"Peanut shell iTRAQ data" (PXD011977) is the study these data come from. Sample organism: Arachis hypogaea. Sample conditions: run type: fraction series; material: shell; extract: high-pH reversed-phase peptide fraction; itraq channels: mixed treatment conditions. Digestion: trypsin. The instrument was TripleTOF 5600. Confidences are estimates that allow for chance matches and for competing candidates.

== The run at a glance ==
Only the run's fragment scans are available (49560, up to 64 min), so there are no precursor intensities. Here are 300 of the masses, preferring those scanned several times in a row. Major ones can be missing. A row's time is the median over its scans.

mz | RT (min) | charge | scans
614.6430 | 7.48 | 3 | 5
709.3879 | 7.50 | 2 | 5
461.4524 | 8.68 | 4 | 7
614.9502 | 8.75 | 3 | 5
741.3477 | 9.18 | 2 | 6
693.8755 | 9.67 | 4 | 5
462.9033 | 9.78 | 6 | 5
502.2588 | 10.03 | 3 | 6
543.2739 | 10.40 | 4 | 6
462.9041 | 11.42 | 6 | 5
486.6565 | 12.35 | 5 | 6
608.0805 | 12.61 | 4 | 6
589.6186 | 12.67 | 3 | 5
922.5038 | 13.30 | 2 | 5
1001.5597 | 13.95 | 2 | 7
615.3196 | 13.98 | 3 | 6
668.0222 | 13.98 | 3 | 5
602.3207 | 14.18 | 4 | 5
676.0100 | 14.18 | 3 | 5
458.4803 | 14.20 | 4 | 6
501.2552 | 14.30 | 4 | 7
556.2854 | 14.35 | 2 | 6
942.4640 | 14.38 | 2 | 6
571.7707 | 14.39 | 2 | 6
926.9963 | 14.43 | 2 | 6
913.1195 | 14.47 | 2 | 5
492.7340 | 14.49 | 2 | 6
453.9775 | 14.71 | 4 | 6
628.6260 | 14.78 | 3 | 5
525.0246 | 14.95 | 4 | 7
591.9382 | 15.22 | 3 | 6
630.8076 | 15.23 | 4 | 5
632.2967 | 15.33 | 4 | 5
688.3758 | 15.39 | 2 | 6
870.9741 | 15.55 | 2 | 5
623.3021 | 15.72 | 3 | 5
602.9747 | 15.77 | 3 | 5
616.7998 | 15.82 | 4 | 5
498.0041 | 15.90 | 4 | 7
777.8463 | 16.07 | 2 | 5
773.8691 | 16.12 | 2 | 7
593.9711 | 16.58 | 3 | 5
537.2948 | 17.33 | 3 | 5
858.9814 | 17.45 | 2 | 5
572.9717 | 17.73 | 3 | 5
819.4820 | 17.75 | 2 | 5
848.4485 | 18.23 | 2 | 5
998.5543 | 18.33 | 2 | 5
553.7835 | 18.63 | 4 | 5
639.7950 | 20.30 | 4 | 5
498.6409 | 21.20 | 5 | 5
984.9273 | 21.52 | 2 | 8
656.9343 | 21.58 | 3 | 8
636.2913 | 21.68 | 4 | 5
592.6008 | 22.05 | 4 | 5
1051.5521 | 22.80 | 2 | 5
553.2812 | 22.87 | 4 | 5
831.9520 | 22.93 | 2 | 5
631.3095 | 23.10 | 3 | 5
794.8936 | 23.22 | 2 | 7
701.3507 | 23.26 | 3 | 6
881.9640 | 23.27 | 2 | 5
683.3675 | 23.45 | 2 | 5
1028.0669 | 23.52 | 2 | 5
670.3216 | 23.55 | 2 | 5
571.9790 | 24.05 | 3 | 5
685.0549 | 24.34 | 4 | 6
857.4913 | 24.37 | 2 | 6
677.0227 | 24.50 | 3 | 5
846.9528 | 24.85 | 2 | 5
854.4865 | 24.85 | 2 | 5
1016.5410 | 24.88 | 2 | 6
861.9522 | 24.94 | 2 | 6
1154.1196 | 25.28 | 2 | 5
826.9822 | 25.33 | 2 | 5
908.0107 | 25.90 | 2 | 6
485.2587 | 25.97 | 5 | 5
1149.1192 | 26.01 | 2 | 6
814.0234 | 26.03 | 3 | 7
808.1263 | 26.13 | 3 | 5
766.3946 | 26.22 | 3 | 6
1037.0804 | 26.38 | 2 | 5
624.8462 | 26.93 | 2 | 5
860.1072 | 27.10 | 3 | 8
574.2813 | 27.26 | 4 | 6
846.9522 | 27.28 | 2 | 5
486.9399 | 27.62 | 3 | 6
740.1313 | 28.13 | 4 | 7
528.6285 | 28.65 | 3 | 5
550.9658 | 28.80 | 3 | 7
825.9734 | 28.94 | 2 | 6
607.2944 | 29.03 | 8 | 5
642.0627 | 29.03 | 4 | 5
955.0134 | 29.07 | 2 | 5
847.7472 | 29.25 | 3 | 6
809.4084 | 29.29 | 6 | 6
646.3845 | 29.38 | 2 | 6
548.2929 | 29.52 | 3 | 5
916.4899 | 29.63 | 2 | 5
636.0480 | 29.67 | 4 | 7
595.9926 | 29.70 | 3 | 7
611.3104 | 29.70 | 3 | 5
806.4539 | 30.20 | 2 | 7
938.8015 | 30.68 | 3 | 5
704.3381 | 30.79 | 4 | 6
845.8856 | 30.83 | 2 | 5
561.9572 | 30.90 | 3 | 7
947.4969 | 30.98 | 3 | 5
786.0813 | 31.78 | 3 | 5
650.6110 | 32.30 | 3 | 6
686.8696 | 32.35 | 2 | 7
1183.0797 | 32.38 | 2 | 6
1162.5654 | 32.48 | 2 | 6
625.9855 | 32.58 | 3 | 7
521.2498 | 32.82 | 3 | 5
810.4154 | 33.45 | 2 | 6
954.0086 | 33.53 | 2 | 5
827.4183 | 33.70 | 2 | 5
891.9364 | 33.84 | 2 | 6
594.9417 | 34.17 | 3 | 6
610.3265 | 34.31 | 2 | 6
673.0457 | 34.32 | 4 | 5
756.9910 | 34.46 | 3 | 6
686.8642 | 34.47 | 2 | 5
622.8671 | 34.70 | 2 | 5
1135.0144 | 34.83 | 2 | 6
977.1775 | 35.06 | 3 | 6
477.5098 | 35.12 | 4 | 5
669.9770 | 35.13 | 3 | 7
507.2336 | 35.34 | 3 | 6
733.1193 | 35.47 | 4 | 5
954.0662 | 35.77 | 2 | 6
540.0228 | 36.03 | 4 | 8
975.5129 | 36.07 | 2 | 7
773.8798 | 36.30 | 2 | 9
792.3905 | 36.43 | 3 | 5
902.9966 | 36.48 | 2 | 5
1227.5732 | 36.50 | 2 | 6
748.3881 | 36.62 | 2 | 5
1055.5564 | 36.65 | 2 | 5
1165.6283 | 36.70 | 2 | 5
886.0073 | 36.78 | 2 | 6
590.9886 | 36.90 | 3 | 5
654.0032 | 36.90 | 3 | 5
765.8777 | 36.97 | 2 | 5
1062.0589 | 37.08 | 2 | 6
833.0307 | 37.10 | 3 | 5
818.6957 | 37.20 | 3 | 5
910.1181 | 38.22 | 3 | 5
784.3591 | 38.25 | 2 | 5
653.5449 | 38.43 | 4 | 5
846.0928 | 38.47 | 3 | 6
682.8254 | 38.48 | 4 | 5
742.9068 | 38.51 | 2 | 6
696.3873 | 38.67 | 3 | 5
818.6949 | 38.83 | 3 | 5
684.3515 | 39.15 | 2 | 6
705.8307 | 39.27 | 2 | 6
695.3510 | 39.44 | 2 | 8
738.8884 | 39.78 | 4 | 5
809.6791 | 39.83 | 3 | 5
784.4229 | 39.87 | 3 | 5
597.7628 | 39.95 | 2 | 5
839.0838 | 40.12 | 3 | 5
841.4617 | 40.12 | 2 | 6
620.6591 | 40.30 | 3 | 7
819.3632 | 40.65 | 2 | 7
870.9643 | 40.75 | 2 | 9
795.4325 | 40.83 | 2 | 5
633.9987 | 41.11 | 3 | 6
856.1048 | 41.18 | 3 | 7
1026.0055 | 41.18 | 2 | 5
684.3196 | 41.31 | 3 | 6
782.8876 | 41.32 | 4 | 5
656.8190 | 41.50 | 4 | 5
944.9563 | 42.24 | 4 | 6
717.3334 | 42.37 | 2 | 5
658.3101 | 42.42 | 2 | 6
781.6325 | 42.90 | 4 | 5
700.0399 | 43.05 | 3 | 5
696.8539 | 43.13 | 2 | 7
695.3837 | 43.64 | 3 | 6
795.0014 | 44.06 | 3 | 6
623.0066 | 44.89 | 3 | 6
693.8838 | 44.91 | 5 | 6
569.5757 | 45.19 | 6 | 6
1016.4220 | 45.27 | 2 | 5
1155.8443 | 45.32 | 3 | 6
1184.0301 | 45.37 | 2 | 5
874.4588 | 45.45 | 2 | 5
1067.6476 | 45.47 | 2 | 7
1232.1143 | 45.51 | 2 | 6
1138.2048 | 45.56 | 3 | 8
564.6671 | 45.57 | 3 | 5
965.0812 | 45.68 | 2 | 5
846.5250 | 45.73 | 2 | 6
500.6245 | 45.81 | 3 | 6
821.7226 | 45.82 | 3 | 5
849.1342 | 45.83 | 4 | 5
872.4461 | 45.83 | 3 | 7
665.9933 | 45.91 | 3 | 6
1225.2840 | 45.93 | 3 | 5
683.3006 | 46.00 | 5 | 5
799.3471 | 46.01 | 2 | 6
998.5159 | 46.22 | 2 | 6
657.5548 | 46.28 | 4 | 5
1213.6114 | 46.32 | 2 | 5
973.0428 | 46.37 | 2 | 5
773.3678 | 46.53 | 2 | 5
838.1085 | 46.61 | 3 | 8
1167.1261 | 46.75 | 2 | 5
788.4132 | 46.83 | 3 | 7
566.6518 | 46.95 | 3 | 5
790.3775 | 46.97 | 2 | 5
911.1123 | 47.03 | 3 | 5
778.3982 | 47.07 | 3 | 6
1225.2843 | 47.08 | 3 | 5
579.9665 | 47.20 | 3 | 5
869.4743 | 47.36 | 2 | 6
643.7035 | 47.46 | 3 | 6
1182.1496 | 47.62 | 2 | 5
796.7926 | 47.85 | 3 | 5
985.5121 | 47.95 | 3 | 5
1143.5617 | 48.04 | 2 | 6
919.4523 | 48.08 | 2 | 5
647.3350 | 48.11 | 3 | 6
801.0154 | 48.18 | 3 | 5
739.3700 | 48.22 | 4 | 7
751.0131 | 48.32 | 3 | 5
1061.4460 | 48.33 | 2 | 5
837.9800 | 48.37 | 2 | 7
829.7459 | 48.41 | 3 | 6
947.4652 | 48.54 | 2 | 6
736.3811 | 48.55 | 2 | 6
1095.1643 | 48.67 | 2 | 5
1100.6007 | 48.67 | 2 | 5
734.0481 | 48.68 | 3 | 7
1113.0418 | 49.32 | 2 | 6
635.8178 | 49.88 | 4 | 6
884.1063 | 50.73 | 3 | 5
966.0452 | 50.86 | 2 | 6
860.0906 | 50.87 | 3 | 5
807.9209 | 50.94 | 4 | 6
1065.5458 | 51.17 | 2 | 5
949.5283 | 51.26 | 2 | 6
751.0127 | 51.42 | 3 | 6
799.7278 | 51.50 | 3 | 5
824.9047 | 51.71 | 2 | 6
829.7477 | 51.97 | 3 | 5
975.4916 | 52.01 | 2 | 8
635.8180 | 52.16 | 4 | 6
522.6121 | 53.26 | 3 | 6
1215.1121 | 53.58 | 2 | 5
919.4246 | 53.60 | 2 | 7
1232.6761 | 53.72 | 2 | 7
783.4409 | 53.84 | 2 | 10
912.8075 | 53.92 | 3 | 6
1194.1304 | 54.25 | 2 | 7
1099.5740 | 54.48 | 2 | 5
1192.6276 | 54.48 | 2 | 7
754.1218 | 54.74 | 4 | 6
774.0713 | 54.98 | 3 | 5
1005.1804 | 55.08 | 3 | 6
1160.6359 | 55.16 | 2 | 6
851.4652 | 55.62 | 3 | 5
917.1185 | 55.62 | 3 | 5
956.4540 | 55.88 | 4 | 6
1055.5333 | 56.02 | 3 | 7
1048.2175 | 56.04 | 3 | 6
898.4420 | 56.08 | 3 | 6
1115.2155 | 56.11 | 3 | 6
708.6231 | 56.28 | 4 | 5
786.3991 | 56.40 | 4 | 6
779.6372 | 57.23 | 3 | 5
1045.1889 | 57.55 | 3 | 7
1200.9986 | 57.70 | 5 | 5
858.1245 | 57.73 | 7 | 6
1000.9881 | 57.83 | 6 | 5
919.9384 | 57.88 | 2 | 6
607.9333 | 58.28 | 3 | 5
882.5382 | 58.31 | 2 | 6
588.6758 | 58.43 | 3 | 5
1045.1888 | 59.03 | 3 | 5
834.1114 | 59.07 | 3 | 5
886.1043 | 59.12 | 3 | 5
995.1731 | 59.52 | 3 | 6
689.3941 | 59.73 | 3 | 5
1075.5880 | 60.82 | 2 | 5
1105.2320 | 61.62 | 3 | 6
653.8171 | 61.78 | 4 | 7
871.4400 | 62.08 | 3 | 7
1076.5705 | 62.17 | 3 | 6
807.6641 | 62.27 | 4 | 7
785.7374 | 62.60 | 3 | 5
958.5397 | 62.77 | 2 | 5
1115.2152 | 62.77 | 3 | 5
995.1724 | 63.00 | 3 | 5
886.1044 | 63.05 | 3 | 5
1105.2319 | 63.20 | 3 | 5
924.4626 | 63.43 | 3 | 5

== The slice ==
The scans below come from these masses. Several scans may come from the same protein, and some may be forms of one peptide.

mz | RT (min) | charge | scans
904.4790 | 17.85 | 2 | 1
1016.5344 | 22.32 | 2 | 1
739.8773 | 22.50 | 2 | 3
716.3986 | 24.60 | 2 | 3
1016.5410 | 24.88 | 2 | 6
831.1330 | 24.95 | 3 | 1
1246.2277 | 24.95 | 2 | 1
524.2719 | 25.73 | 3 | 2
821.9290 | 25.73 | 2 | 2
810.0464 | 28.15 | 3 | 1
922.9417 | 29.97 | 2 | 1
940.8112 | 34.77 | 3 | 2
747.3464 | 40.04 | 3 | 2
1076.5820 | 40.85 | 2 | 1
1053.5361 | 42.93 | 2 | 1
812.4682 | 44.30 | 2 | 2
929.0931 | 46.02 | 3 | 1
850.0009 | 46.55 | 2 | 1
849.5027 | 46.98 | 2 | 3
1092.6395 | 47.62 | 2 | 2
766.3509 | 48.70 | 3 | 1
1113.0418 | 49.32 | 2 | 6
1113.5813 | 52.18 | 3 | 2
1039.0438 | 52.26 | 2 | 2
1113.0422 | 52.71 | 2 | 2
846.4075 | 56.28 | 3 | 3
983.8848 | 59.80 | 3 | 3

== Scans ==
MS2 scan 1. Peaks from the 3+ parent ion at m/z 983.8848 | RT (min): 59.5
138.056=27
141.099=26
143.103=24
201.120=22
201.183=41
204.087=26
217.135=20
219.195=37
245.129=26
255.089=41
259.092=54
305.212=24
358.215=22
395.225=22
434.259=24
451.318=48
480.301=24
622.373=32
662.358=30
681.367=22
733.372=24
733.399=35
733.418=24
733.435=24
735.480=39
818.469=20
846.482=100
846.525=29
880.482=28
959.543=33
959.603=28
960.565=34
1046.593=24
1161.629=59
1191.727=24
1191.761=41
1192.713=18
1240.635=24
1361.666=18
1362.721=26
Assignments: 451.32: y1 +K[iTRAQ8plex]; 622.37: y3 +GN; 735.48: y4 +L; 1191.73: y8; 434.26: b1 +[iTRAQ8plex]-E; 662.36: b3 +LD; 733.40: b4 +A; 846.48: b5 +L; 959.54: b6 +L; 1046.59: b7 +S; 1161.63: b8 +D; 1361.67: b10 +EA; 358.22: internal PFL; 305.21: intact tag; 1192.71: y8 isotope
Assignment: [iTRAQ8plex]-ELDALLSDEALANVPFLVLGNK[iTRAQ8plex]
Probability correct: 99%

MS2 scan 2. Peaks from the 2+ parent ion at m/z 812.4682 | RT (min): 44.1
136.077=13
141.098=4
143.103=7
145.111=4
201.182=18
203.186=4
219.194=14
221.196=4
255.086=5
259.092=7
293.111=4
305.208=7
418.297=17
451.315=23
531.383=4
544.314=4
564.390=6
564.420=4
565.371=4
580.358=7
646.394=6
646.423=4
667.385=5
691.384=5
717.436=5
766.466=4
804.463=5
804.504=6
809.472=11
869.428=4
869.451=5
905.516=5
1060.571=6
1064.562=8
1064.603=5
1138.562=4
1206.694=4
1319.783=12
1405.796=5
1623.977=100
Assignments: 451.32: y1 +K[iTRAQ8plex]; 564.39: y2 +L; 1206.69: y8; 418.30: b1 +[iTRAQ8plex]-L; 531.38: b2 +L; 646.39: b3 +D; 717.44: b4 +A; 1060.57: b7 +VED; 1623.98: precursor; 305.21: intact tag
Assignment: [iTRAQ8plex]-LLDAVEDLK[iTRAQ8plex]
Probability correct: 99%

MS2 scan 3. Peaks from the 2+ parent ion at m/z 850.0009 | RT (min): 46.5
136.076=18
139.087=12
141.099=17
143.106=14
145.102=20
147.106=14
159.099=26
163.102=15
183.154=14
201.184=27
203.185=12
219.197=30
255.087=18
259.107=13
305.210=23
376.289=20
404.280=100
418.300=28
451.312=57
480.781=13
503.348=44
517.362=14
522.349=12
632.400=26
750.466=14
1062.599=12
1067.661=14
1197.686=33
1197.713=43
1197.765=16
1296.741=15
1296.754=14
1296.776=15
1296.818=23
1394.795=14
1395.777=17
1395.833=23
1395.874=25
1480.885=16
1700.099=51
Assignments: 451.31: y1 +K[iTRAQ8plex]; 522.35: y2 +A; 750.47: y4 +N[Deamidated]L; 1067.66: y7 +GLF; 404.28: b1 +[iTRAQ8plex]-V; 517.36: b2 +I; 632.40: b3 +D; 376.29: a1; 305.21: intact tag
Assignment: [iTRAQ8plex]-VIDGLFN[Deamidated]LAK[iTRAQ8plex]
Probability correct: 90%

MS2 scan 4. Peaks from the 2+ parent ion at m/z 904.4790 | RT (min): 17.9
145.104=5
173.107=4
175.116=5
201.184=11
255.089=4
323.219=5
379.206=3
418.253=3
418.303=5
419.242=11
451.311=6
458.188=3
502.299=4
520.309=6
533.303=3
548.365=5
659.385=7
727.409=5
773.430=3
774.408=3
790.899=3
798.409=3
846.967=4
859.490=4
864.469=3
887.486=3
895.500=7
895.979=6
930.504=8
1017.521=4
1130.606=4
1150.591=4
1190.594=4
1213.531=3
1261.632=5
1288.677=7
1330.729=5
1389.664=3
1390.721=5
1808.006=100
Assignments: 175.12: y1 +R; 659.39: y7; 859.49: y9 +AE; 930.50: y10 +A; 1017.52: y11 +S; 1130.61: y12 +L; 1288.68: y14 +GT; 419.24: b1 +[iTRAQ8plex]-N; 520.31: b2 +T; 502.30: b2-H2O; 773.43: b5-H2O; 774.41: b5-NH3; 1330.73: b12-H2O; 895.50: precursor-H2O^2; 895.98: precursor-NH3^2
Assignment: [iTRAQ8plex]-NTGTLSAAEGAASVVR
Probability correct: 99%

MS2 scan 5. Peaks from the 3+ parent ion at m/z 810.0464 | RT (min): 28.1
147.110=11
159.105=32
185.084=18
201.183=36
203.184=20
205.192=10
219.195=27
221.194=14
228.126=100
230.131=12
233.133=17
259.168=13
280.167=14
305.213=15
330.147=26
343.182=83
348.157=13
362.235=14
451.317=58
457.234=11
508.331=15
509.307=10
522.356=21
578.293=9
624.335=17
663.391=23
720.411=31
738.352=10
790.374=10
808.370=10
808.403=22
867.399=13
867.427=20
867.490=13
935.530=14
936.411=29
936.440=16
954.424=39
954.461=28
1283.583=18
Assignments: 451.32: y1 +K[iTRAQ8plex]; 663.39: y3 +PD; 720.41: y4 +G; 867.49: y5 +F; 362.24: b1 +[iTRAQ8plex]-G; 509.31: b2 +F; 624.34: b3 +D; 738.35: b4 +N; 867.43: b5 +E; 954.46: b6 +S; 936.44: b6-H2O; 1283.58: b9-H2O; 330.15: internal SPY-H2O; 348.16: internal SPY; 305.21: intact tag
Assignment: [iTRAQ8plex]-GFDNESPYSIM[Oxidation]FGPDK[iTRAQ8plex]
Probability correct: 99%

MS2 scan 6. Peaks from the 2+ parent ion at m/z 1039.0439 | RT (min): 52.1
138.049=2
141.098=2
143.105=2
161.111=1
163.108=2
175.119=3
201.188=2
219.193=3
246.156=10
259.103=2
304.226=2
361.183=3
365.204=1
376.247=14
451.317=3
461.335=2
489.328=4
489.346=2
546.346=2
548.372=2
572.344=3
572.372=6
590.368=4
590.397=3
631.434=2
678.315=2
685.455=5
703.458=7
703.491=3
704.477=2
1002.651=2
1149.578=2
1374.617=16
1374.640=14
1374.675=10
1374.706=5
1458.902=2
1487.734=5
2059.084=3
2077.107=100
Assignments: 175.12: y1 +R; 246.16: y2 +A; 361.18: y3 +D; 678.32: y5 +MW; 1374.64: y11; 1487.73: y12 +I; 376.25: b1 +[iTRAQ8plex]-A; 489.33: b2 +L; 590.37: b3 +T; 703.46: b4 +I; 572.37: b3-H2O; 685.46: b4-H2O; 461.34: a2; 2077.11: precursor
Assignment: [iTRAQ8plex]-ALTIPELTQQMWDAR
Probability correct: 99%

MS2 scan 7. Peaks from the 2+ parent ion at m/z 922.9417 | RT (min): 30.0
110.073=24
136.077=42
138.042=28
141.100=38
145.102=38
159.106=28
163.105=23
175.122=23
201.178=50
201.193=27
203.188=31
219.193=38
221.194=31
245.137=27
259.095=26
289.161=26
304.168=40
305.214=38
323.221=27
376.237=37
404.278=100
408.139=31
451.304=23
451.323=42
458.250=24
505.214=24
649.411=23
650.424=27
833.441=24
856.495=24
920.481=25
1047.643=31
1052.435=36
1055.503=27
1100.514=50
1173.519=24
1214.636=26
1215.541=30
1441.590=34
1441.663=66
Assignments: 175.12: y1 +R; 289.16: y2 +N; 1100.51: y9; 1215.54: y10 +N[Deamidated]; 1441.66: y12 +PE; 404.28: b1 +[iTRAQ8plex]-V; 408.14: internal EN[Deamidated]Y; 136.08: Y immonium; 305.21: intact tag
Assignment: [iTRAQ8plex]-VPEN[Deamidated]YVFVMGDNR
Probability correct: 85%

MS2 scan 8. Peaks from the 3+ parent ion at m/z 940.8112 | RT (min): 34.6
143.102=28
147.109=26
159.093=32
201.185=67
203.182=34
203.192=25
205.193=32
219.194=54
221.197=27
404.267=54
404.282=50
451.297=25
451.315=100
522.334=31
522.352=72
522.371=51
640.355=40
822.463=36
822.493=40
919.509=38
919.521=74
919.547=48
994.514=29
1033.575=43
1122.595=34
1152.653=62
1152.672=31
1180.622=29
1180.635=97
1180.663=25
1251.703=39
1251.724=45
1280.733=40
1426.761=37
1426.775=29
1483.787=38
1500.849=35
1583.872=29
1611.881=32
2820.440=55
Assignments: 451.32: y1 +K[iTRAQ8plex]; 522.35: y2 +A; 822.46: y4 +NW; 994.51: y6 +GN[Deamidated]; 1122.60: y8 +GA; 404.28: b1 +[iTRAQ8plex]-V; 919.52: b5; 1033.58: b6 +N; 1180.64: b7 +F; 640.36: b8^2 +V; 1426.78: b9 +F; 1483.79: b10 +G; 1611.88: b11 +Q; 1152.65: a7; 1583.87: a11; 2820.44: precursor; 159.09: W immonium
Assignment: [iTRAQ8plex]-VFRPDNFVFGQSGAGN[Deamidated]NWAK[iTRAQ8plex]
Probability correct: 95%

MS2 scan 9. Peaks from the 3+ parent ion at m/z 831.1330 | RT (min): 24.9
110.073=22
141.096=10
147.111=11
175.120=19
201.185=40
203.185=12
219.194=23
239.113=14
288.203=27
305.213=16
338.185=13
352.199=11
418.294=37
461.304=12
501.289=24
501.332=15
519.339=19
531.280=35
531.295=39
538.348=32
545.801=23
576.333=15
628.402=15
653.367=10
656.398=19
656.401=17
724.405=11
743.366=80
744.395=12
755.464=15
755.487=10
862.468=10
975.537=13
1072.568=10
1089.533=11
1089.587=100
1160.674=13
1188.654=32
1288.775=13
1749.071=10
Assignments: 175.12: y1 +R; 288.20: y2 +L; 531.30: y4 +NE; 743.37: y6 +PD; 1288.78: y8 +LK[iTRAQ8plex]; 418.29: b1 +[iTRAQ8plex]-L; 519.34: b2 +T; 656.40: b3 +H; 755.46: b4 +V; 545.80: b7^2 +YTA; 1749.07: b10 +ILK[iTRAQ8plex]; 501.33: b2-H2O; 501.29: b6-H2O^2; 1072.57: b7-H2O; 628.40: a3; 239.11: internal TH; 338.19: internal THV; 110.07: H immonium; 305.21: intact tag
Assignment: [iTRAQ8plex]-LTHVYTAILK[iTRAQ8plex]PDNELR
Probability correct: 99%

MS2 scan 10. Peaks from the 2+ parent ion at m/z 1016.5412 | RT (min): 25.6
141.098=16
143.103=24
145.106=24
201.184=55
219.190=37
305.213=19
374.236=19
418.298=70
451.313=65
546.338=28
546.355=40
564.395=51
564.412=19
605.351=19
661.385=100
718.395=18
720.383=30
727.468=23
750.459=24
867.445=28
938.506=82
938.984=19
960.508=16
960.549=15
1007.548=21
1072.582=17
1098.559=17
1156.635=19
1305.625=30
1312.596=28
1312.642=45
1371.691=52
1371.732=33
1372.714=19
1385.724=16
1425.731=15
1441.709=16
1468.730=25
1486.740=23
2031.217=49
Assignments: 451.31: y1 +K[iTRAQ8plex]; 564.40: y2 +L; 727.47: y3 +Y; 1072.58: y7; 1371.73: y10 +GLE; 1486.74: y11 +N[Deamidated]; 418.30: b1 +[iTRAQ8plex]-L; 546.36: b2 +Q; 661.39: b3 +N[Deamidated]; 718.40: b4 +G; 960.55: b6 +LE; 1305.63: b10; 1468.73: b11 +Y; 1007.55: precursor-H2O^2; 305.21: intact tag; 1372.71: y10 isotope
Assignment: [iTRAQ8plex]-LQN[Deamidated]GLEC[Carbamidomethyl]GGAYLK[iTRAQ8plex]
Probability correct: 99%

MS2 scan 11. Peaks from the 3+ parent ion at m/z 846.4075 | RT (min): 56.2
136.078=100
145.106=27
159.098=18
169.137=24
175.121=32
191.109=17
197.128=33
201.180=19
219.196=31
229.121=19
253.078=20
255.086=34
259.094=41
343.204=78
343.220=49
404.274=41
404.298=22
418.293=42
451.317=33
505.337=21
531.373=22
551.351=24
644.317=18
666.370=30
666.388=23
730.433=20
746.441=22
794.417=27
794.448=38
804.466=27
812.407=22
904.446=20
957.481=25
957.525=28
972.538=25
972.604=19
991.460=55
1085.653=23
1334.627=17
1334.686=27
Assignments: 175.12: y1 +R; 343.20: y3 +PA; 644.32: y5 +WD; 904.45: y7 +PY; 991.46: y8 +S; 404.27: b1 +[iTRAQ8plex]-V; 551.35: b2 +F; 666.37: b3 +D; 794.45: b4 +Q; 957.48: b5 +Y; 1334.69: b8 +YVD; 229.12: y2-NH3; 136.08: Y immonium
Assignment: [iTRAQ8plex]-VFDQYYVDVLSPYWDPAR
Probability correct: 99%

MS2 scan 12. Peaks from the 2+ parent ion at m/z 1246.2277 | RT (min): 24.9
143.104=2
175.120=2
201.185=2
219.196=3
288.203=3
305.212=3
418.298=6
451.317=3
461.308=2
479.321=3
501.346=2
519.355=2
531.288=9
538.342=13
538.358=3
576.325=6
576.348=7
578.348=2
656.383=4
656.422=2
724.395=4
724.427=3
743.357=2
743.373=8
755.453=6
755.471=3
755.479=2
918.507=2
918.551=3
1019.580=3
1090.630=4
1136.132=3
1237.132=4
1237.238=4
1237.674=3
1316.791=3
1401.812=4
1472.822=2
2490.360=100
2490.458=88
Same neutral mass as scan 9, at another charge and at about the same time. Recurring here: scan 9's b1, b4, y1, y2, y4 and y6.
Assignments: 175.12: y1 +R; 288.20: y2 +L; 531.29: y4 +NE; 743.37: y6 +PD; 1401.81: y9 +ILK[iTRAQ8plex]; 418.30: b1 +[iTRAQ8plex]-L; 519.36: b2 +T; 656.42: b3 +H; 755.47: b4 +V; 918.55: b5 +Y; 1019.58: b6 +T; 1090.63: b7 +A; 1316.79: b9 +IL; 501.35: b2-H2O; 1237.24: precursor-H2O^2; 305.21: intact tag
Assignment: [iTRAQ8plex]-LTHVYTAILK[iTRAQ8plex]PDNELR
Probability correct: 99%

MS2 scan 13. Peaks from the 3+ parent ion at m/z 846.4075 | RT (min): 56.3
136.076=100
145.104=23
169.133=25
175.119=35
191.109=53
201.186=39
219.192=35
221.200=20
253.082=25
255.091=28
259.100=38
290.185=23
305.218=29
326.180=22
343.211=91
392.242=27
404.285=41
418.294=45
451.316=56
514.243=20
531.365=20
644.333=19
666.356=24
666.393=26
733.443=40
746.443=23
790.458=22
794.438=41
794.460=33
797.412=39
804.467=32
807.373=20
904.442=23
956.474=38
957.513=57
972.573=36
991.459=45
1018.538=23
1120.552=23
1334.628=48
Same precursor as scan 11 and at about the same time. Shared peaks include scan 11's b1, b4, y1, y3, y5, y7 and y8.
Assignments: 175.12: y1 +R; 343.21: y3 +PA; 644.33: y5 +WD; 807.37: y6 +Y; 904.44: y7 +P; 991.46: y8 +S; 404.29: b1 +[iTRAQ8plex]-V; 666.39: b3 +FD; 794.44: b4 +Q; 957.51: b5 +Y; 1120.55: b6 +Y; 1334.63: b8 +VD; 326.18: y3-NH3; 136.08: Y immonium; 305.22: intact tag
Assignment: [iTRAQ8plex]-VFDQYYVDVLSPYWDPAR
Probability correct: 99%

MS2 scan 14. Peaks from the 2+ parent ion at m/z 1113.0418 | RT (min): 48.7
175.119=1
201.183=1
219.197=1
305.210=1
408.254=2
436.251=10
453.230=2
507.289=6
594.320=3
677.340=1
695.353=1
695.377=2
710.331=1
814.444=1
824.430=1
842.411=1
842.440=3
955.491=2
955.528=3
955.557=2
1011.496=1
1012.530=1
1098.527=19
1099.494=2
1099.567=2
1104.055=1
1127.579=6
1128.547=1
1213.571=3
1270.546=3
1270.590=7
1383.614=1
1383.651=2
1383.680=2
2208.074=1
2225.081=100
Assignments: 175.12: y1 +R; 453.23: y3 +MF; 710.33: y5 +QE; 1011.50: y8 +TSI; 1098.53: y9 +S; 1213.57: y10 +N[Deamidated]; 1270.59: y11 +G; 1383.65: y12 +I; 436.25: b1 +[iTRAQ8plex]-M; 507.29: b2 +A; 594.32: b3 +S; 695.38: b4 +T; 842.44: b5 +F; 955.53: b6 +I; 1012.53: b7 +G; 1127.58: b8 +N[Deamidated]; 824.43: b5-H2O; 408.25: a1; 814.44: a5; 1099.57: a8; 1104.06: precursor-H2O^2; 2225.08: precursor; 305.21: intact tag
Assignment: [iTRAQ8plex]-MASTFIGN[Deamidated]STSIQEMFR
Probability correct: 99%

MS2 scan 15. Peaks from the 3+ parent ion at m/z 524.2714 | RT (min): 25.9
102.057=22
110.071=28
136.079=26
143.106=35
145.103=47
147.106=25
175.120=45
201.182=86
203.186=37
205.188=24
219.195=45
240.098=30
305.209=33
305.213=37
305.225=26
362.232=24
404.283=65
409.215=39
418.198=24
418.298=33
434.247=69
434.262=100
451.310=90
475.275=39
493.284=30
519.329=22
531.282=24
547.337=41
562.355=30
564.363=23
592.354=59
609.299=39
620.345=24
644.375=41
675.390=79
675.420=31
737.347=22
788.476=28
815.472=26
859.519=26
Assignments: 175.12: y1 +R; 409.22: y3 +SF; 609.30: y5 +AE; 737.35: y6 +Q; 493.28: b2 +[iTRAQ8plex]-ST; 592.35: b3 +V; 475.28: b2-H2O; 564.36: a3; 102.06: E immonium; 305.21: intact tag
Assignment: [iTRAQ8plex]-STVLEQAESFR
Probability correct: 99%

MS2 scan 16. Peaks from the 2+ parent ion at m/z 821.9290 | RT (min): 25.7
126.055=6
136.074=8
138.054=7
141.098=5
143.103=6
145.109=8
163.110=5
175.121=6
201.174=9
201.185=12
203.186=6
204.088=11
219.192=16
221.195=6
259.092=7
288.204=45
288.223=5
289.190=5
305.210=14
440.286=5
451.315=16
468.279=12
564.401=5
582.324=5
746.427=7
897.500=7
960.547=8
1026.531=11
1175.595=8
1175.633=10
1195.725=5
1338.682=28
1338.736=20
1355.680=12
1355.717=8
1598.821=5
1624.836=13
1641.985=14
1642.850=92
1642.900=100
Assignments: 175.12: y1 +R; 288.20: y2 +L; 960.55: y8; 1175.63: y10 +NT; 468.28: b1 +[iTRAQ8plex]-Y; 582.32: b2 +N; 897.50: b5 +TTI; 1026.53: b6 +E; 1355.72: b9 +TLD; 1338.68: b9-NH3; 440.29: a1; 1642.90: precursor; 136.07: Y immonium; 305.21: intact tag
Assignment: [iTRAQ8plex]-YNTTIETLDLR
Probability correct: 99%

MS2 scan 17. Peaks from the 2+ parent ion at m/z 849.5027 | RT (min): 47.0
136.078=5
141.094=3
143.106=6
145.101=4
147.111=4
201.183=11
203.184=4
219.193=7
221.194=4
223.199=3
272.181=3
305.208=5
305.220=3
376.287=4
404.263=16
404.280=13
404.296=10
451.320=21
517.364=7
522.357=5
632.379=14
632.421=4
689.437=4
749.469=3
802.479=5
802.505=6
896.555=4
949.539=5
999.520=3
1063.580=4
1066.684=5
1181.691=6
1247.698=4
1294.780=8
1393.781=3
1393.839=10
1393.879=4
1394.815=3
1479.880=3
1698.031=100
Against scan 3, this peptide measures about 1.00 Da lighter. Recurring here: scan 3's b1, b2, y1 and y2. Moved by the same mass: scan 3's y4 to 749.47, y7 to 1066.68.
Assignments: 451.32: y1 +K[iTRAQ8plex]; 522.36: y2 +A; 749.47: y4 +NL; 896.56: y5 +F; 1066.68: y7 +GL; 1181.69: y8 +D; 1294.78: y9 +I; 404.28: b1 +[iTRAQ8plex]-V; 517.36: b2 +I; 632.38: b3 +D; 689.44: b4 +G; 802.51: b5 +L; 949.54: b6 +F; 1063.58: b7 +N; 1247.70: b9 +LA; 376.29: a1; 1698.03: precursor
Assignment: [iTRAQ8plex]-VIDGLFNLAK[iTRAQ8plex]
Probability correct: 99%

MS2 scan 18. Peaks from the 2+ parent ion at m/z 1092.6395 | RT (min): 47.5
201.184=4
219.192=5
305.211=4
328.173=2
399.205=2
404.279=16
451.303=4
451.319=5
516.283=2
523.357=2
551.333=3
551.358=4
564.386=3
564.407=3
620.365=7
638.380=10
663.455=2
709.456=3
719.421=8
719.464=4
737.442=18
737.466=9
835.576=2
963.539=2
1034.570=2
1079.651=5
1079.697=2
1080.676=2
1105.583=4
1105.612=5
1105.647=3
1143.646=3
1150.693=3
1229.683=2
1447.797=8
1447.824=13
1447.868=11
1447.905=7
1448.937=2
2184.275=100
Assignments: 451.32: y1 +K[iTRAQ8plex]; 564.41: y2 +L; 663.46: y3 +V; 835.58: y5 +TA; 1079.70: y7 +PF; 1150.69: y8 +A; 1447.82: y11 +PEA; 404.28: b1 +[iTRAQ8plex]-V; 551.36: b2 +F; 638.38: b3 +S; 737.44: b4 +V; 963.54: b6 +PE; 1034.57: b7 +A; 1105.61: b8 +A; 620.37: b3-H2O; 719.42: b4-H2O; 523.36: a2; 709.46: a4; 2184.28: precursor; 516.28: internal PFTAV; 305.21: intact tag
Assignment: [iTRAQ8plex]-VFSVPEAAPFTAVLK[iTRAQ8plex]
Probability correct: 99%

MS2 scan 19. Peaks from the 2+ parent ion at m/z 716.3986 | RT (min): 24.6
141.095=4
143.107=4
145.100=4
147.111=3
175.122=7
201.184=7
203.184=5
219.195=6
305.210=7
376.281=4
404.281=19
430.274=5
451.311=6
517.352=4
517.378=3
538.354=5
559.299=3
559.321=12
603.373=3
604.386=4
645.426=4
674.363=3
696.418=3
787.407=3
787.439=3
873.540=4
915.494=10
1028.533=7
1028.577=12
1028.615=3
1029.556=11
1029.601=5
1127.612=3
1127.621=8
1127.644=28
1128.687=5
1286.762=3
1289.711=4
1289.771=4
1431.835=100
Assignments: 175.12: y1 +R; 787.41: y6; 915.49: y7 +Q; 1028.53: y8 +I; 404.28: b1 +[iTRAQ8plex]-V; 517.38: b2 +I; 645.43: b3 +Q; 376.28: a1; 1431.84: precursor; 305.21: intact tag
Assignment: [iTRAQ8plex]-VIQLSWQ[Deamidated]PR
Probability correct: 95%

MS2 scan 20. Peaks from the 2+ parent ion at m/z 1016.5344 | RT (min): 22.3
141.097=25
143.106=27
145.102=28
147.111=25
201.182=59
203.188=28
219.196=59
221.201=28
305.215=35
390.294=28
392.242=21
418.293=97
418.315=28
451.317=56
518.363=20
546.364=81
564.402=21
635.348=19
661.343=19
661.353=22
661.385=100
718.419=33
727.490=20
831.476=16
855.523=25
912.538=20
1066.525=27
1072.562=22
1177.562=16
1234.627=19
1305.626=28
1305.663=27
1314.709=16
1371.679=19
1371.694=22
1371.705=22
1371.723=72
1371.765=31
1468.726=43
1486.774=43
Same precursor as scan 10, but 3 min earlier. Shared peaks include that scan's b2, b3, b10, b11, y1, y2, y7 and y10.
Assignments: 451.32: y1 +K[iTRAQ8plex]; 564.40: y2 +L; 727.49: y3 +Y; 855.52: y5 +GA; 912.54: y6 +G; 1072.56: y7 +C[Carbamidomethyl]; 1314.71: y9 +LE; 1371.72: y10 +G; 1486.77: y11 +N[Deamidated]; 418.29: b1 +[iTRAQ8plex]-L; 546.36: b2 +Q; 661.39: b3 +N[Deamidated]; 718.42: b4 +G; 831.48: b5 +L; 1177.56: b8 +EC[Carbamidomethyl]G; 1234.63: b9 +G; 1305.63: b10 +A; 1468.73: b11 +Y; 390.29: a1; 518.36: a2; 305.22: intact tag
Assignment: [iTRAQ8plex]-LQN[Deamidated]GLEC[Carbamidomethyl]GGAYLK[iTRAQ8plex]
Probability correct: 99%

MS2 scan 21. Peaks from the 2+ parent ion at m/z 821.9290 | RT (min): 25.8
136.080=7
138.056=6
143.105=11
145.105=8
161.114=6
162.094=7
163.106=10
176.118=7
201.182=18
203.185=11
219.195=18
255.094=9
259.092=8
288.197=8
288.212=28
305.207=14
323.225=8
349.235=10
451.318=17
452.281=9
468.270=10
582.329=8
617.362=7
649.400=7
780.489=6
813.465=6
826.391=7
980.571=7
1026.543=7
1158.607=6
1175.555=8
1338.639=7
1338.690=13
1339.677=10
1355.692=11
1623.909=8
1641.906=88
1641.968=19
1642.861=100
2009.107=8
Same precursor as scan 16 and at about the same time. Recurring here: scan 16's b1, b2, b6, b9 and y2.
Assignments: 288.20: y2 +LR; 617.36: y5 +TLD; 468.27: b1 +[iTRAQ8plex]-Y; 582.33: b2 +N; 1026.54: b6; 1355.69: b9 +TLD; 1158.61: y10-NH3; 1338.69: b9-NH3; 813.47: precursor-NH3^2; 305.21: intact tag; 1339.68: b9-NH3 isotope
Assignment: [iTRAQ8plex]-YNTTIETLDLR
Probability correct: 90%

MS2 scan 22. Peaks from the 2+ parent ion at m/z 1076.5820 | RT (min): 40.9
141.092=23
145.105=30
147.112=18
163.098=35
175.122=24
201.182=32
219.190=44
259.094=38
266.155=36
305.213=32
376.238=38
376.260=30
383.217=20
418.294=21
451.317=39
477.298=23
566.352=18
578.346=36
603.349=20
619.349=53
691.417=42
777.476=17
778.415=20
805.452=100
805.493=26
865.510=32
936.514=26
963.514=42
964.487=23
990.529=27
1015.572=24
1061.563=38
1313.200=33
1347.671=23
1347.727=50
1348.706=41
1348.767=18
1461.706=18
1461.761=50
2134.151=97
Assignments: 175.12: y1 +R; 619.35: y5; 865.51: y7 +FV; 1347.73: y12; 1461.76: y13 +N; 376.26: b1 +[iTRAQ8plex]-A; 477.30: b2 +T; 578.35: b3 +T; 691.42: b4 +L; 805.45: b5 +N; 777.48: a5; 305.21: intact tag
Assignment: [iTRAQ8plex]-ATTLNPNAAEFVPFSLR
Probability correct: 99%

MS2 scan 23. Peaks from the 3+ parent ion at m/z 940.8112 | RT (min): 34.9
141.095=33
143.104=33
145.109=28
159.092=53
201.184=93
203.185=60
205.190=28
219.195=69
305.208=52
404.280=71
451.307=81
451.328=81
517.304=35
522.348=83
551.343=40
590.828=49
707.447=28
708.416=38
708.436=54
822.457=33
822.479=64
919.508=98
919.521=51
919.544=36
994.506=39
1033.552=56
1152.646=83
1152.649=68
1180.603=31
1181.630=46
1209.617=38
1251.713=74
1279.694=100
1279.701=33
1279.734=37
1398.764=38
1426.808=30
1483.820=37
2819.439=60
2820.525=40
The same precursor as scan 8 and at about the same time. Shared peaks include scan 8's b1, b5, b6, y2, y4 and y6.
Assignments: 451.33: y1 +K[iTRAQ8plex]; 522.35: y2 +A; 708.44: y3 +W; 822.48: y4 +N; 994.51: y6 +GN[Deamidated]; 1209.62: y9 +SGA; 404.28: b1 +[iTRAQ8plex]-V; 551.34: b2 +F; 707.45: b3 +R; 919.52: b5 +PD; 1033.55: b6 +N; 517.30: b6^2; 1180.60: b7 +F; 590.83: b7^2; 1279.70: b8 +V; 1426.81: b9 +F; 1483.82: b10 +G; 1152.65: a7; 1251.71: a8; 1398.76: a9; 159.09: W immonium; 305.21: intact tag
Assignment: [iTRAQ8plex]-VFRPDNFVFGQSGAGN[Deamidated]NWAK[iTRAQ8plex]
Probability correct: 90%
Lower-ranked matches: [iTRAQ8plex]-VFRPDNFVFGQSGAGNN[Deamidated]WAK[iTRAQ8plex] [5%]

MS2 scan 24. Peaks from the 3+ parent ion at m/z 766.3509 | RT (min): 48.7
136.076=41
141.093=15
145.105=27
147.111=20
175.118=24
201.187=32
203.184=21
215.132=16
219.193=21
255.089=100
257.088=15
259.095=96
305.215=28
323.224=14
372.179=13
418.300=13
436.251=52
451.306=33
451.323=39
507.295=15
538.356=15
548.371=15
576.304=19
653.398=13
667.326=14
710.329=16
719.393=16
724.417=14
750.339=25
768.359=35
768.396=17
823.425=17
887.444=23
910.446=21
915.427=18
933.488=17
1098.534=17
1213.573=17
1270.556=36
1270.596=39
Assignments: 175.12: y1 +R; 710.33: y5; 823.43: y6 +I; 910.45: y7 +S; 1098.53: y9 +ST; 436.25: b1 +[iTRAQ8plex]-M; 507.30: b2 +A; 667.33: b3 +C[Carbamidomethyl]; 768.36: b4 +T; 915.43: b5 +F; 750.34: b4-H2O; 887.44: a5; 305.22: intact tag
Assignment: [iTRAQ8plex]-MAC[Carbamidomethyl]TFIGNSTSIQEMFR
Probability correct: 99%

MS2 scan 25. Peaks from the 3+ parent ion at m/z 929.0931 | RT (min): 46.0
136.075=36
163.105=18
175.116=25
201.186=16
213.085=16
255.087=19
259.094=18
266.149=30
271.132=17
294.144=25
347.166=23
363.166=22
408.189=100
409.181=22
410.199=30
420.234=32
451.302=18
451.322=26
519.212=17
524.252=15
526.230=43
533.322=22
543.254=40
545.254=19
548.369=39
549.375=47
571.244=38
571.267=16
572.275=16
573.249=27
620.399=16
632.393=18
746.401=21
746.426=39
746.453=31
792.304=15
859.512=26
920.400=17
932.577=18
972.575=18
Assignments: 175.12: y1 +R; 347.17: y3 +GD; 519.21: y5 +GD; 792.30: y8 +ASD; 420.23: b1 +[iTRAQ8plex]-D; 533.32: b2 +L; 632.39: b3 +V; 746.43: b4 +N; 859.51: b5 +I; 972.58: b6 +L; 136.08: Y immonium
Assignment: [iTRAQ8plex]-DLVNILYAENGPDFGAASDGDGDR
Probability correct: 90%

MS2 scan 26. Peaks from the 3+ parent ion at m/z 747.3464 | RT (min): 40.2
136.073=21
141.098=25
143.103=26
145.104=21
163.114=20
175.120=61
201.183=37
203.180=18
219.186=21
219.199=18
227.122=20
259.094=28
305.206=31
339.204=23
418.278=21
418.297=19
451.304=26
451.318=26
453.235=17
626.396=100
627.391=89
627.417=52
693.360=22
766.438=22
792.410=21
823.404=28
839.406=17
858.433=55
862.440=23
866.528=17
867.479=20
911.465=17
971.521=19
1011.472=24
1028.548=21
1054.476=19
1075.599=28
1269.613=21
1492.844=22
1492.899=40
Assignments: 175.12: y1 +R; 453.24: y3 +MF; 227.12: y3^2; 1269.61: y11; 858.43: b5; 971.52: b6 +I; 1028.55: b7 +G; 693.36: b4-H2O
Assignment: [iTRAQ8plex]-MACTFIGNSTSIQEMFR
Probability correct: 90%

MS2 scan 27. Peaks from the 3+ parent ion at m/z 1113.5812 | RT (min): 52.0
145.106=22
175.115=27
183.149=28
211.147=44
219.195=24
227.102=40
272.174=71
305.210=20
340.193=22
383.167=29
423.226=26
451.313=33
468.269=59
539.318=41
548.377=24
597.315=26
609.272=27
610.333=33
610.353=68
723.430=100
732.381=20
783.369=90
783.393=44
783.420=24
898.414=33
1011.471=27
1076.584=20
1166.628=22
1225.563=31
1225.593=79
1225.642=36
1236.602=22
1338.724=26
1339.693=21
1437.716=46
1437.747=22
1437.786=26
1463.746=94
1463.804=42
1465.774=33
Assignments: 175.12: y1 +R; 597.32: y5; 783.37: y7 +GE; 898.41: y8 +D; 1011.47: y9 +L; 1463.75: y13; 732.38: y13^2; 468.27: b1 +[iTRAQ8plex]-Y; 539.32: b2 +A; 610.35: b3 +A; 723.43: b4 +I; 1225.59: b9; 1338.72: b10 +L; 1437.75: b11 +V; 610.33: y11-H2O^2; 183.15: internal PI-CO; 211.15: internal PI; 227.10: internal EP; 305.21: intact tag
Assignment: [iTRAQ8plex]-YAAISQDN[Deamidated]GLVPIVEPEILLDGEHGIDR
Probability correct: 80%

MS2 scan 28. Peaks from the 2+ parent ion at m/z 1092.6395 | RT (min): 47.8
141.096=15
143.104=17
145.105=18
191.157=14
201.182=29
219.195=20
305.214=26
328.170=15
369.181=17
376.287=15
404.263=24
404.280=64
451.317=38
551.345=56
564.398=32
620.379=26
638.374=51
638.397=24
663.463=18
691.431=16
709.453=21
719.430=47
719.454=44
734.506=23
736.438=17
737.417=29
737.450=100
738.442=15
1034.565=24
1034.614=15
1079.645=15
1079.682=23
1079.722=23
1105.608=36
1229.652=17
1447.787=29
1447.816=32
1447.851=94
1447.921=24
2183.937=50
The same precursor as scan 18 and at about the same time. Shared peaks include scan 18's b4, b7, b8, y1, y2, y3, y7 and y11.
Assignments: 451.32: y1 +K[iTRAQ8plex]; 564.40: y2 +L; 663.46: y3 +V; 734.51: y4 +A; 1079.68: y7 +PFT; 1447.85: y11; 404.28: b1 +[iTRAQ8plex]-V; 551.35: b2 +F; 638.37: b3 +S; 737.45: b4 +V; 1034.57: b7 +PEA; 1105.61: b8 +A; 620.38: b3-H2O; 719.43: b4-H2O; 376.29: a1; 709.45: a4; 369.18: internal PEAA; 305.21: intact tag; 738.44: b4 isotope
Assignment: [iTRAQ8plex]-VFSVPEAAPFTAVLK[iTRAQ8plex]
Probability correct: 99%

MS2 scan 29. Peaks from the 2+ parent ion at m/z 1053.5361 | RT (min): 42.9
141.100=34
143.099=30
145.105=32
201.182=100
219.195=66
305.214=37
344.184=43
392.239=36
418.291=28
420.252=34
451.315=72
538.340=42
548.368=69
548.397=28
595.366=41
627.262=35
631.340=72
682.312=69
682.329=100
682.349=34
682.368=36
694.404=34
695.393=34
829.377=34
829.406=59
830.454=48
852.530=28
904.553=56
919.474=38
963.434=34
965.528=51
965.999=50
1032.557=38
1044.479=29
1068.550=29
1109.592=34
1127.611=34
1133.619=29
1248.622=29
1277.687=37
Assignments: 451.32: y1 +K[iTRAQ8plex]; 1277.69: y9; 420.25: b1 +[iTRAQ8plex]-D; 682.33: b3 +FD; 829.41: b4 +F; 919.47: y6-NH3; 392.24: a1; 305.21: intact tag
Assignment: [iTRAQ8plex]-DFDFPPFDAVEAK[iTRAQ8plex]
Probability correct: 90%

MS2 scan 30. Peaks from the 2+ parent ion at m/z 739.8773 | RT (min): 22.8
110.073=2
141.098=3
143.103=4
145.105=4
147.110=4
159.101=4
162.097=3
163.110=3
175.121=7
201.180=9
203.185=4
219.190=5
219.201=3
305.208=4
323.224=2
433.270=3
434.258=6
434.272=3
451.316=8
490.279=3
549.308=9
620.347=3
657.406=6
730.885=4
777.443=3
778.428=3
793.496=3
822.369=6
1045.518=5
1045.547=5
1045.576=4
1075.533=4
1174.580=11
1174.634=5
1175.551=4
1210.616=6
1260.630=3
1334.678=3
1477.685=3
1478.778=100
Assignments: 175.12: y1 +R; 657.41: y6; 1045.55: y9 +WSD; 434.26: b1 +[iTRAQ8plex]-E; 620.35: b2 +W; 1045.52: b6-H2O; 730.89: precursor-H2O^2
Assignment: [iTRAQ8plex]-EWSDLQAVAR
Probability correct: 90%

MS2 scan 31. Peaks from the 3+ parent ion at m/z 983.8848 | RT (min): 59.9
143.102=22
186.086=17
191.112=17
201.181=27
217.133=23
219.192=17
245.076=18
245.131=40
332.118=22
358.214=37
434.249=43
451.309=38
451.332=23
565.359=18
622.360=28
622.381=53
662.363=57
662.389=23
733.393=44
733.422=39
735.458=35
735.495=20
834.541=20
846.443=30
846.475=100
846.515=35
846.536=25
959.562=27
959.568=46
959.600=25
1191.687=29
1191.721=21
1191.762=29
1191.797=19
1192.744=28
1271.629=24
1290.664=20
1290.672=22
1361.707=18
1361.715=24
Same precursor as scan 1 and at about the same time. The peaks in common include scan 1's b1, b3, b4, b5, y1, y3 and y8.
Assignments: 451.31: y1 +K[iTRAQ8plex]; 565.36: y2 +N; 622.38: y3 +G; 735.46: y4 +L; 834.54: y5 +V; 1191.72: y8 +PFL; 434.25: b1 +[iTRAQ8plex]-E; 662.36: b3 +LD; 733.39: b4 +A; 846.48: b5 +L; 959.57: b6 +L; 1290.67: b9 +SDE; 1361.71: b10 +A; 186.09: internal AN; 217.13: internal PF-CO; 245.08: internal DE; 245.13: internal PF; 358.21: internal PFL; 1192.74: y8 isotope
Assignment: [iTRAQ8plex]-ELDALLSDEALANVPFLVLGNK[iTRAQ8plex]
Probability correct: 99%

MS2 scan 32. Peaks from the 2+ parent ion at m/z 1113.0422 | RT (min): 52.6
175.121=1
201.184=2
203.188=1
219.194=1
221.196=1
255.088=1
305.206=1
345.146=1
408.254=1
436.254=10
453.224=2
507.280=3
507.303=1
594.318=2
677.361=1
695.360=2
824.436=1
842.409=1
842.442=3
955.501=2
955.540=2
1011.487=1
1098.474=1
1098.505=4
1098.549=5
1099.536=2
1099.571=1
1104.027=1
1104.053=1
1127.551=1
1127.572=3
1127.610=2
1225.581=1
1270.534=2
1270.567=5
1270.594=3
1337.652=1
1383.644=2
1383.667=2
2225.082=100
The same precursor as scan 14, but 4 min later. Recurring here: scan 14's b6, b8, y1, y3, y8, y9, y11 and y12.
Assignments: 175.12: y1 +R; 453.22: y3 +MF; 1011.49: y8; 1098.51: y9 +S; 1270.57: y11 +GN[Deamidated]; 1383.67: y12 +I; 436.25: b1 +[iTRAQ8plex]-M; 507.28: b2 +A; 594.32: b3 +S; 695.36: b4 +T; 842.44: b5 +F; 955.54: b6 +I; 1127.57: b8 +GN[Deamidated]; 677.36: b4-H2O; 824.44: b5-H2O; 408.25: a1; 1099.57: a8; 1104.05: precursor-H2O^2; 2225.08: precursor; 305.21: intact tag
Assignment: [iTRAQ8plex]-MASTFIGN[Deamidated]STSIQEMFR
Probability correct: 98%

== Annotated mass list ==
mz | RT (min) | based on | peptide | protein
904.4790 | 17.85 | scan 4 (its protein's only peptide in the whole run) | [iTRAQ8plex]-NTGTLSAAEGAASVVR | (+)-neomenthol dehydrogenase (A0A445DDG0) (rests on one peptide)
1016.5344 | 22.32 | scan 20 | [iTRAQ8plex]-LQN[Deamidated]GLEC[Carbamidomethyl]GGAYLK[iTRAQ8plex] | Calnexin homolog (A0A445DT61)
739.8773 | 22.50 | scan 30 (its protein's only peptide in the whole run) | [iTRAQ8plex]-EWSDLQAVAR | Methyltransferase (A0A445ADS3) (rests on one peptide)
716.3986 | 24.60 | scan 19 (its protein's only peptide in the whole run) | [iTRAQ8plex]-VIQLSWQ[Deamidated]PR | procollagen-proline 4-dioxygenase (A0A445B3F9) (rests on one peptide)
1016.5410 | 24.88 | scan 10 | [iTRAQ8plex]-LQN[Deamidated]GLEC[Carbamidomethyl]GGAYLK[iTRAQ8plex] | Calnexin homolog (A0A445DT61)
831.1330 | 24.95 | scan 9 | [iTRAQ8plex]-LTHVYTAILK[iTRAQ8plex]PDNELR | Calnexin homolog (A0A445DT61)
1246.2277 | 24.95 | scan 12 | [iTRAQ8plex]-LTHVYTAILK[iTRAQ8plex]PDNELR | Calnexin homolog (A0A445DT61)
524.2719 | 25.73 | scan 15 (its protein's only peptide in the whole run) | [iTRAQ8plex]-STVLEQAESFR | FAD-binding domain-containing protein (A0A445E4A6) (rests on one peptide)
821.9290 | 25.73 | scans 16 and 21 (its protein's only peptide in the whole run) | [iTRAQ8plex]-YNTTIETLDLR | Protein NLRC3 (A0A444Z6G1) (rests on one peptide)
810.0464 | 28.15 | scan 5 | [iTRAQ8plex]-GFDNESPYSIM[Oxidation]FGPDK[iTRAQ8plex] | Calnexin homolog (A0A445DT61)
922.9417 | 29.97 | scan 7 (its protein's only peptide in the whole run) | [iTRAQ8plex]-VPEN[Deamidated]YVFVMGDNR | signal peptidase I (A0A445DXM4) (rests on one peptide)
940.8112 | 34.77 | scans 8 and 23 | [iTRAQ8plex]-VFRPDNFVFGQSGAGN[Deamidated]NWAK[iTRAQ8plex] | Tubulin beta chain (A0A444YG88)
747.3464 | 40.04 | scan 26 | [iTRAQ8plex]-MACTFIGNSTSIQEMFR | Tubulin beta chain (A0A444YG88)
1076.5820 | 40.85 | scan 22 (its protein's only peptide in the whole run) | [iTRAQ8plex]-ATTLNPNAAEFVPFSLR | Smr domain-containing protein (A0A444X689) (rests on one peptide)
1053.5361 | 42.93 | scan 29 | [iTRAQ8plex]-DFDFPPFDAVEAK[iTRAQ8plex] | oligopeptidase A (A0A445DQ26)
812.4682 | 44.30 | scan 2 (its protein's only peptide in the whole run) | [iTRAQ8plex]-LLDAVEDLK[iTRAQ8plex] | UspA domain-containing protein (A0A445AJS0) (rests on one peptide)
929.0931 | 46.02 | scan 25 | [iTRAQ8plex]-DLVNILYAENGPDFGAASDGDGDR | phosphoglucomutase (alpha-D-glucose-1,6-bisphosphate-dependent) (A0A6B9VF09)
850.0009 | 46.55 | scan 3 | [iTRAQ8plex]-VIDGLFN[Deamidated]LAK[iTRAQ8plex] | oligopeptidase A (A0A445DQ26)
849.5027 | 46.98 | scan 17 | [iTRAQ8plex]-VIDGLFNLAK[iTRAQ8plex] | oligopeptidase A (A0A445DQ26)
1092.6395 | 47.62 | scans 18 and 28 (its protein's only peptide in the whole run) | [iTRAQ8plex]-VFSVPEAAPFTAVLK[iTRAQ8plex] | Ubiquitin-fold modifier 1 (A0A444XTH5) (rests on one peptide)
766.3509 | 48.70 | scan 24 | [iTRAQ8plex]-MAC[Carbamidomethyl]TFIGNSTSIQEMFR | Tubulin beta chain (A0A444YG88)
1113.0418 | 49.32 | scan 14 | [iTRAQ8plex]-MASTFIGN[Deamidated]STSIQEMFR | a variant or close relative of Tubulin beta chain (A0A444YG88)
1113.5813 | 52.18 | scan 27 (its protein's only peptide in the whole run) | [iTRAQ8plex]-YAAISQDN[Deamidated]GLVPIVEPEILLDGEHGIDR (uncertain) | Fructose-bisphosphate aldolase (A0A445E302), if the peptide is right (rests on one peptide)
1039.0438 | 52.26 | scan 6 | [iTRAQ8plex]-ALTIPELTQQMWDAR | a variant or close relative of Tubulin beta chain (A0A444YG88)
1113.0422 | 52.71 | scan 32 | [iTRAQ8plex]-MASTFIGN[Deamidated]STSIQEMFR | a variant or close relative of Tubulin beta chain (A0A444YG88)
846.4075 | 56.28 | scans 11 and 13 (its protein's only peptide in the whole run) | [iTRAQ8plex]-VFDQYYVDVLSPYWDPAR | Methyltransferase type 11 domain-containing protein (A0A445CM06) (rests on one peptide)
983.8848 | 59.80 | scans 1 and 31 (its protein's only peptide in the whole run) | [iTRAQ8plex]-ELDALLSDEALANVPFLVLGNK[iTRAQ8plex] | small monomeric GTPase (A0A444WPT5) (rests on one peptide)

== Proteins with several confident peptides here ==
- Scans 3, 17 and 29: 2 peptides of oligopeptidase A (Ahy_A03g011221, A0A445DQ26). These scans cover residues 14-26 and 409-418 of its 739 residues.
- Scans 5, 9, 10, 12 and 20: 3 peptides of Calnexin homolog (Ahy_A03g012339, A0A445DT61). These scans cover residues 108-120, 133-148 and 185-200 of its 542 residues.
- Scans 6, 8, 14, 23, 24, 26 and 32: 4 peptides of Tubulin beta chain (Ahy_B06g079820, A0A444YG88) or of its close relatives.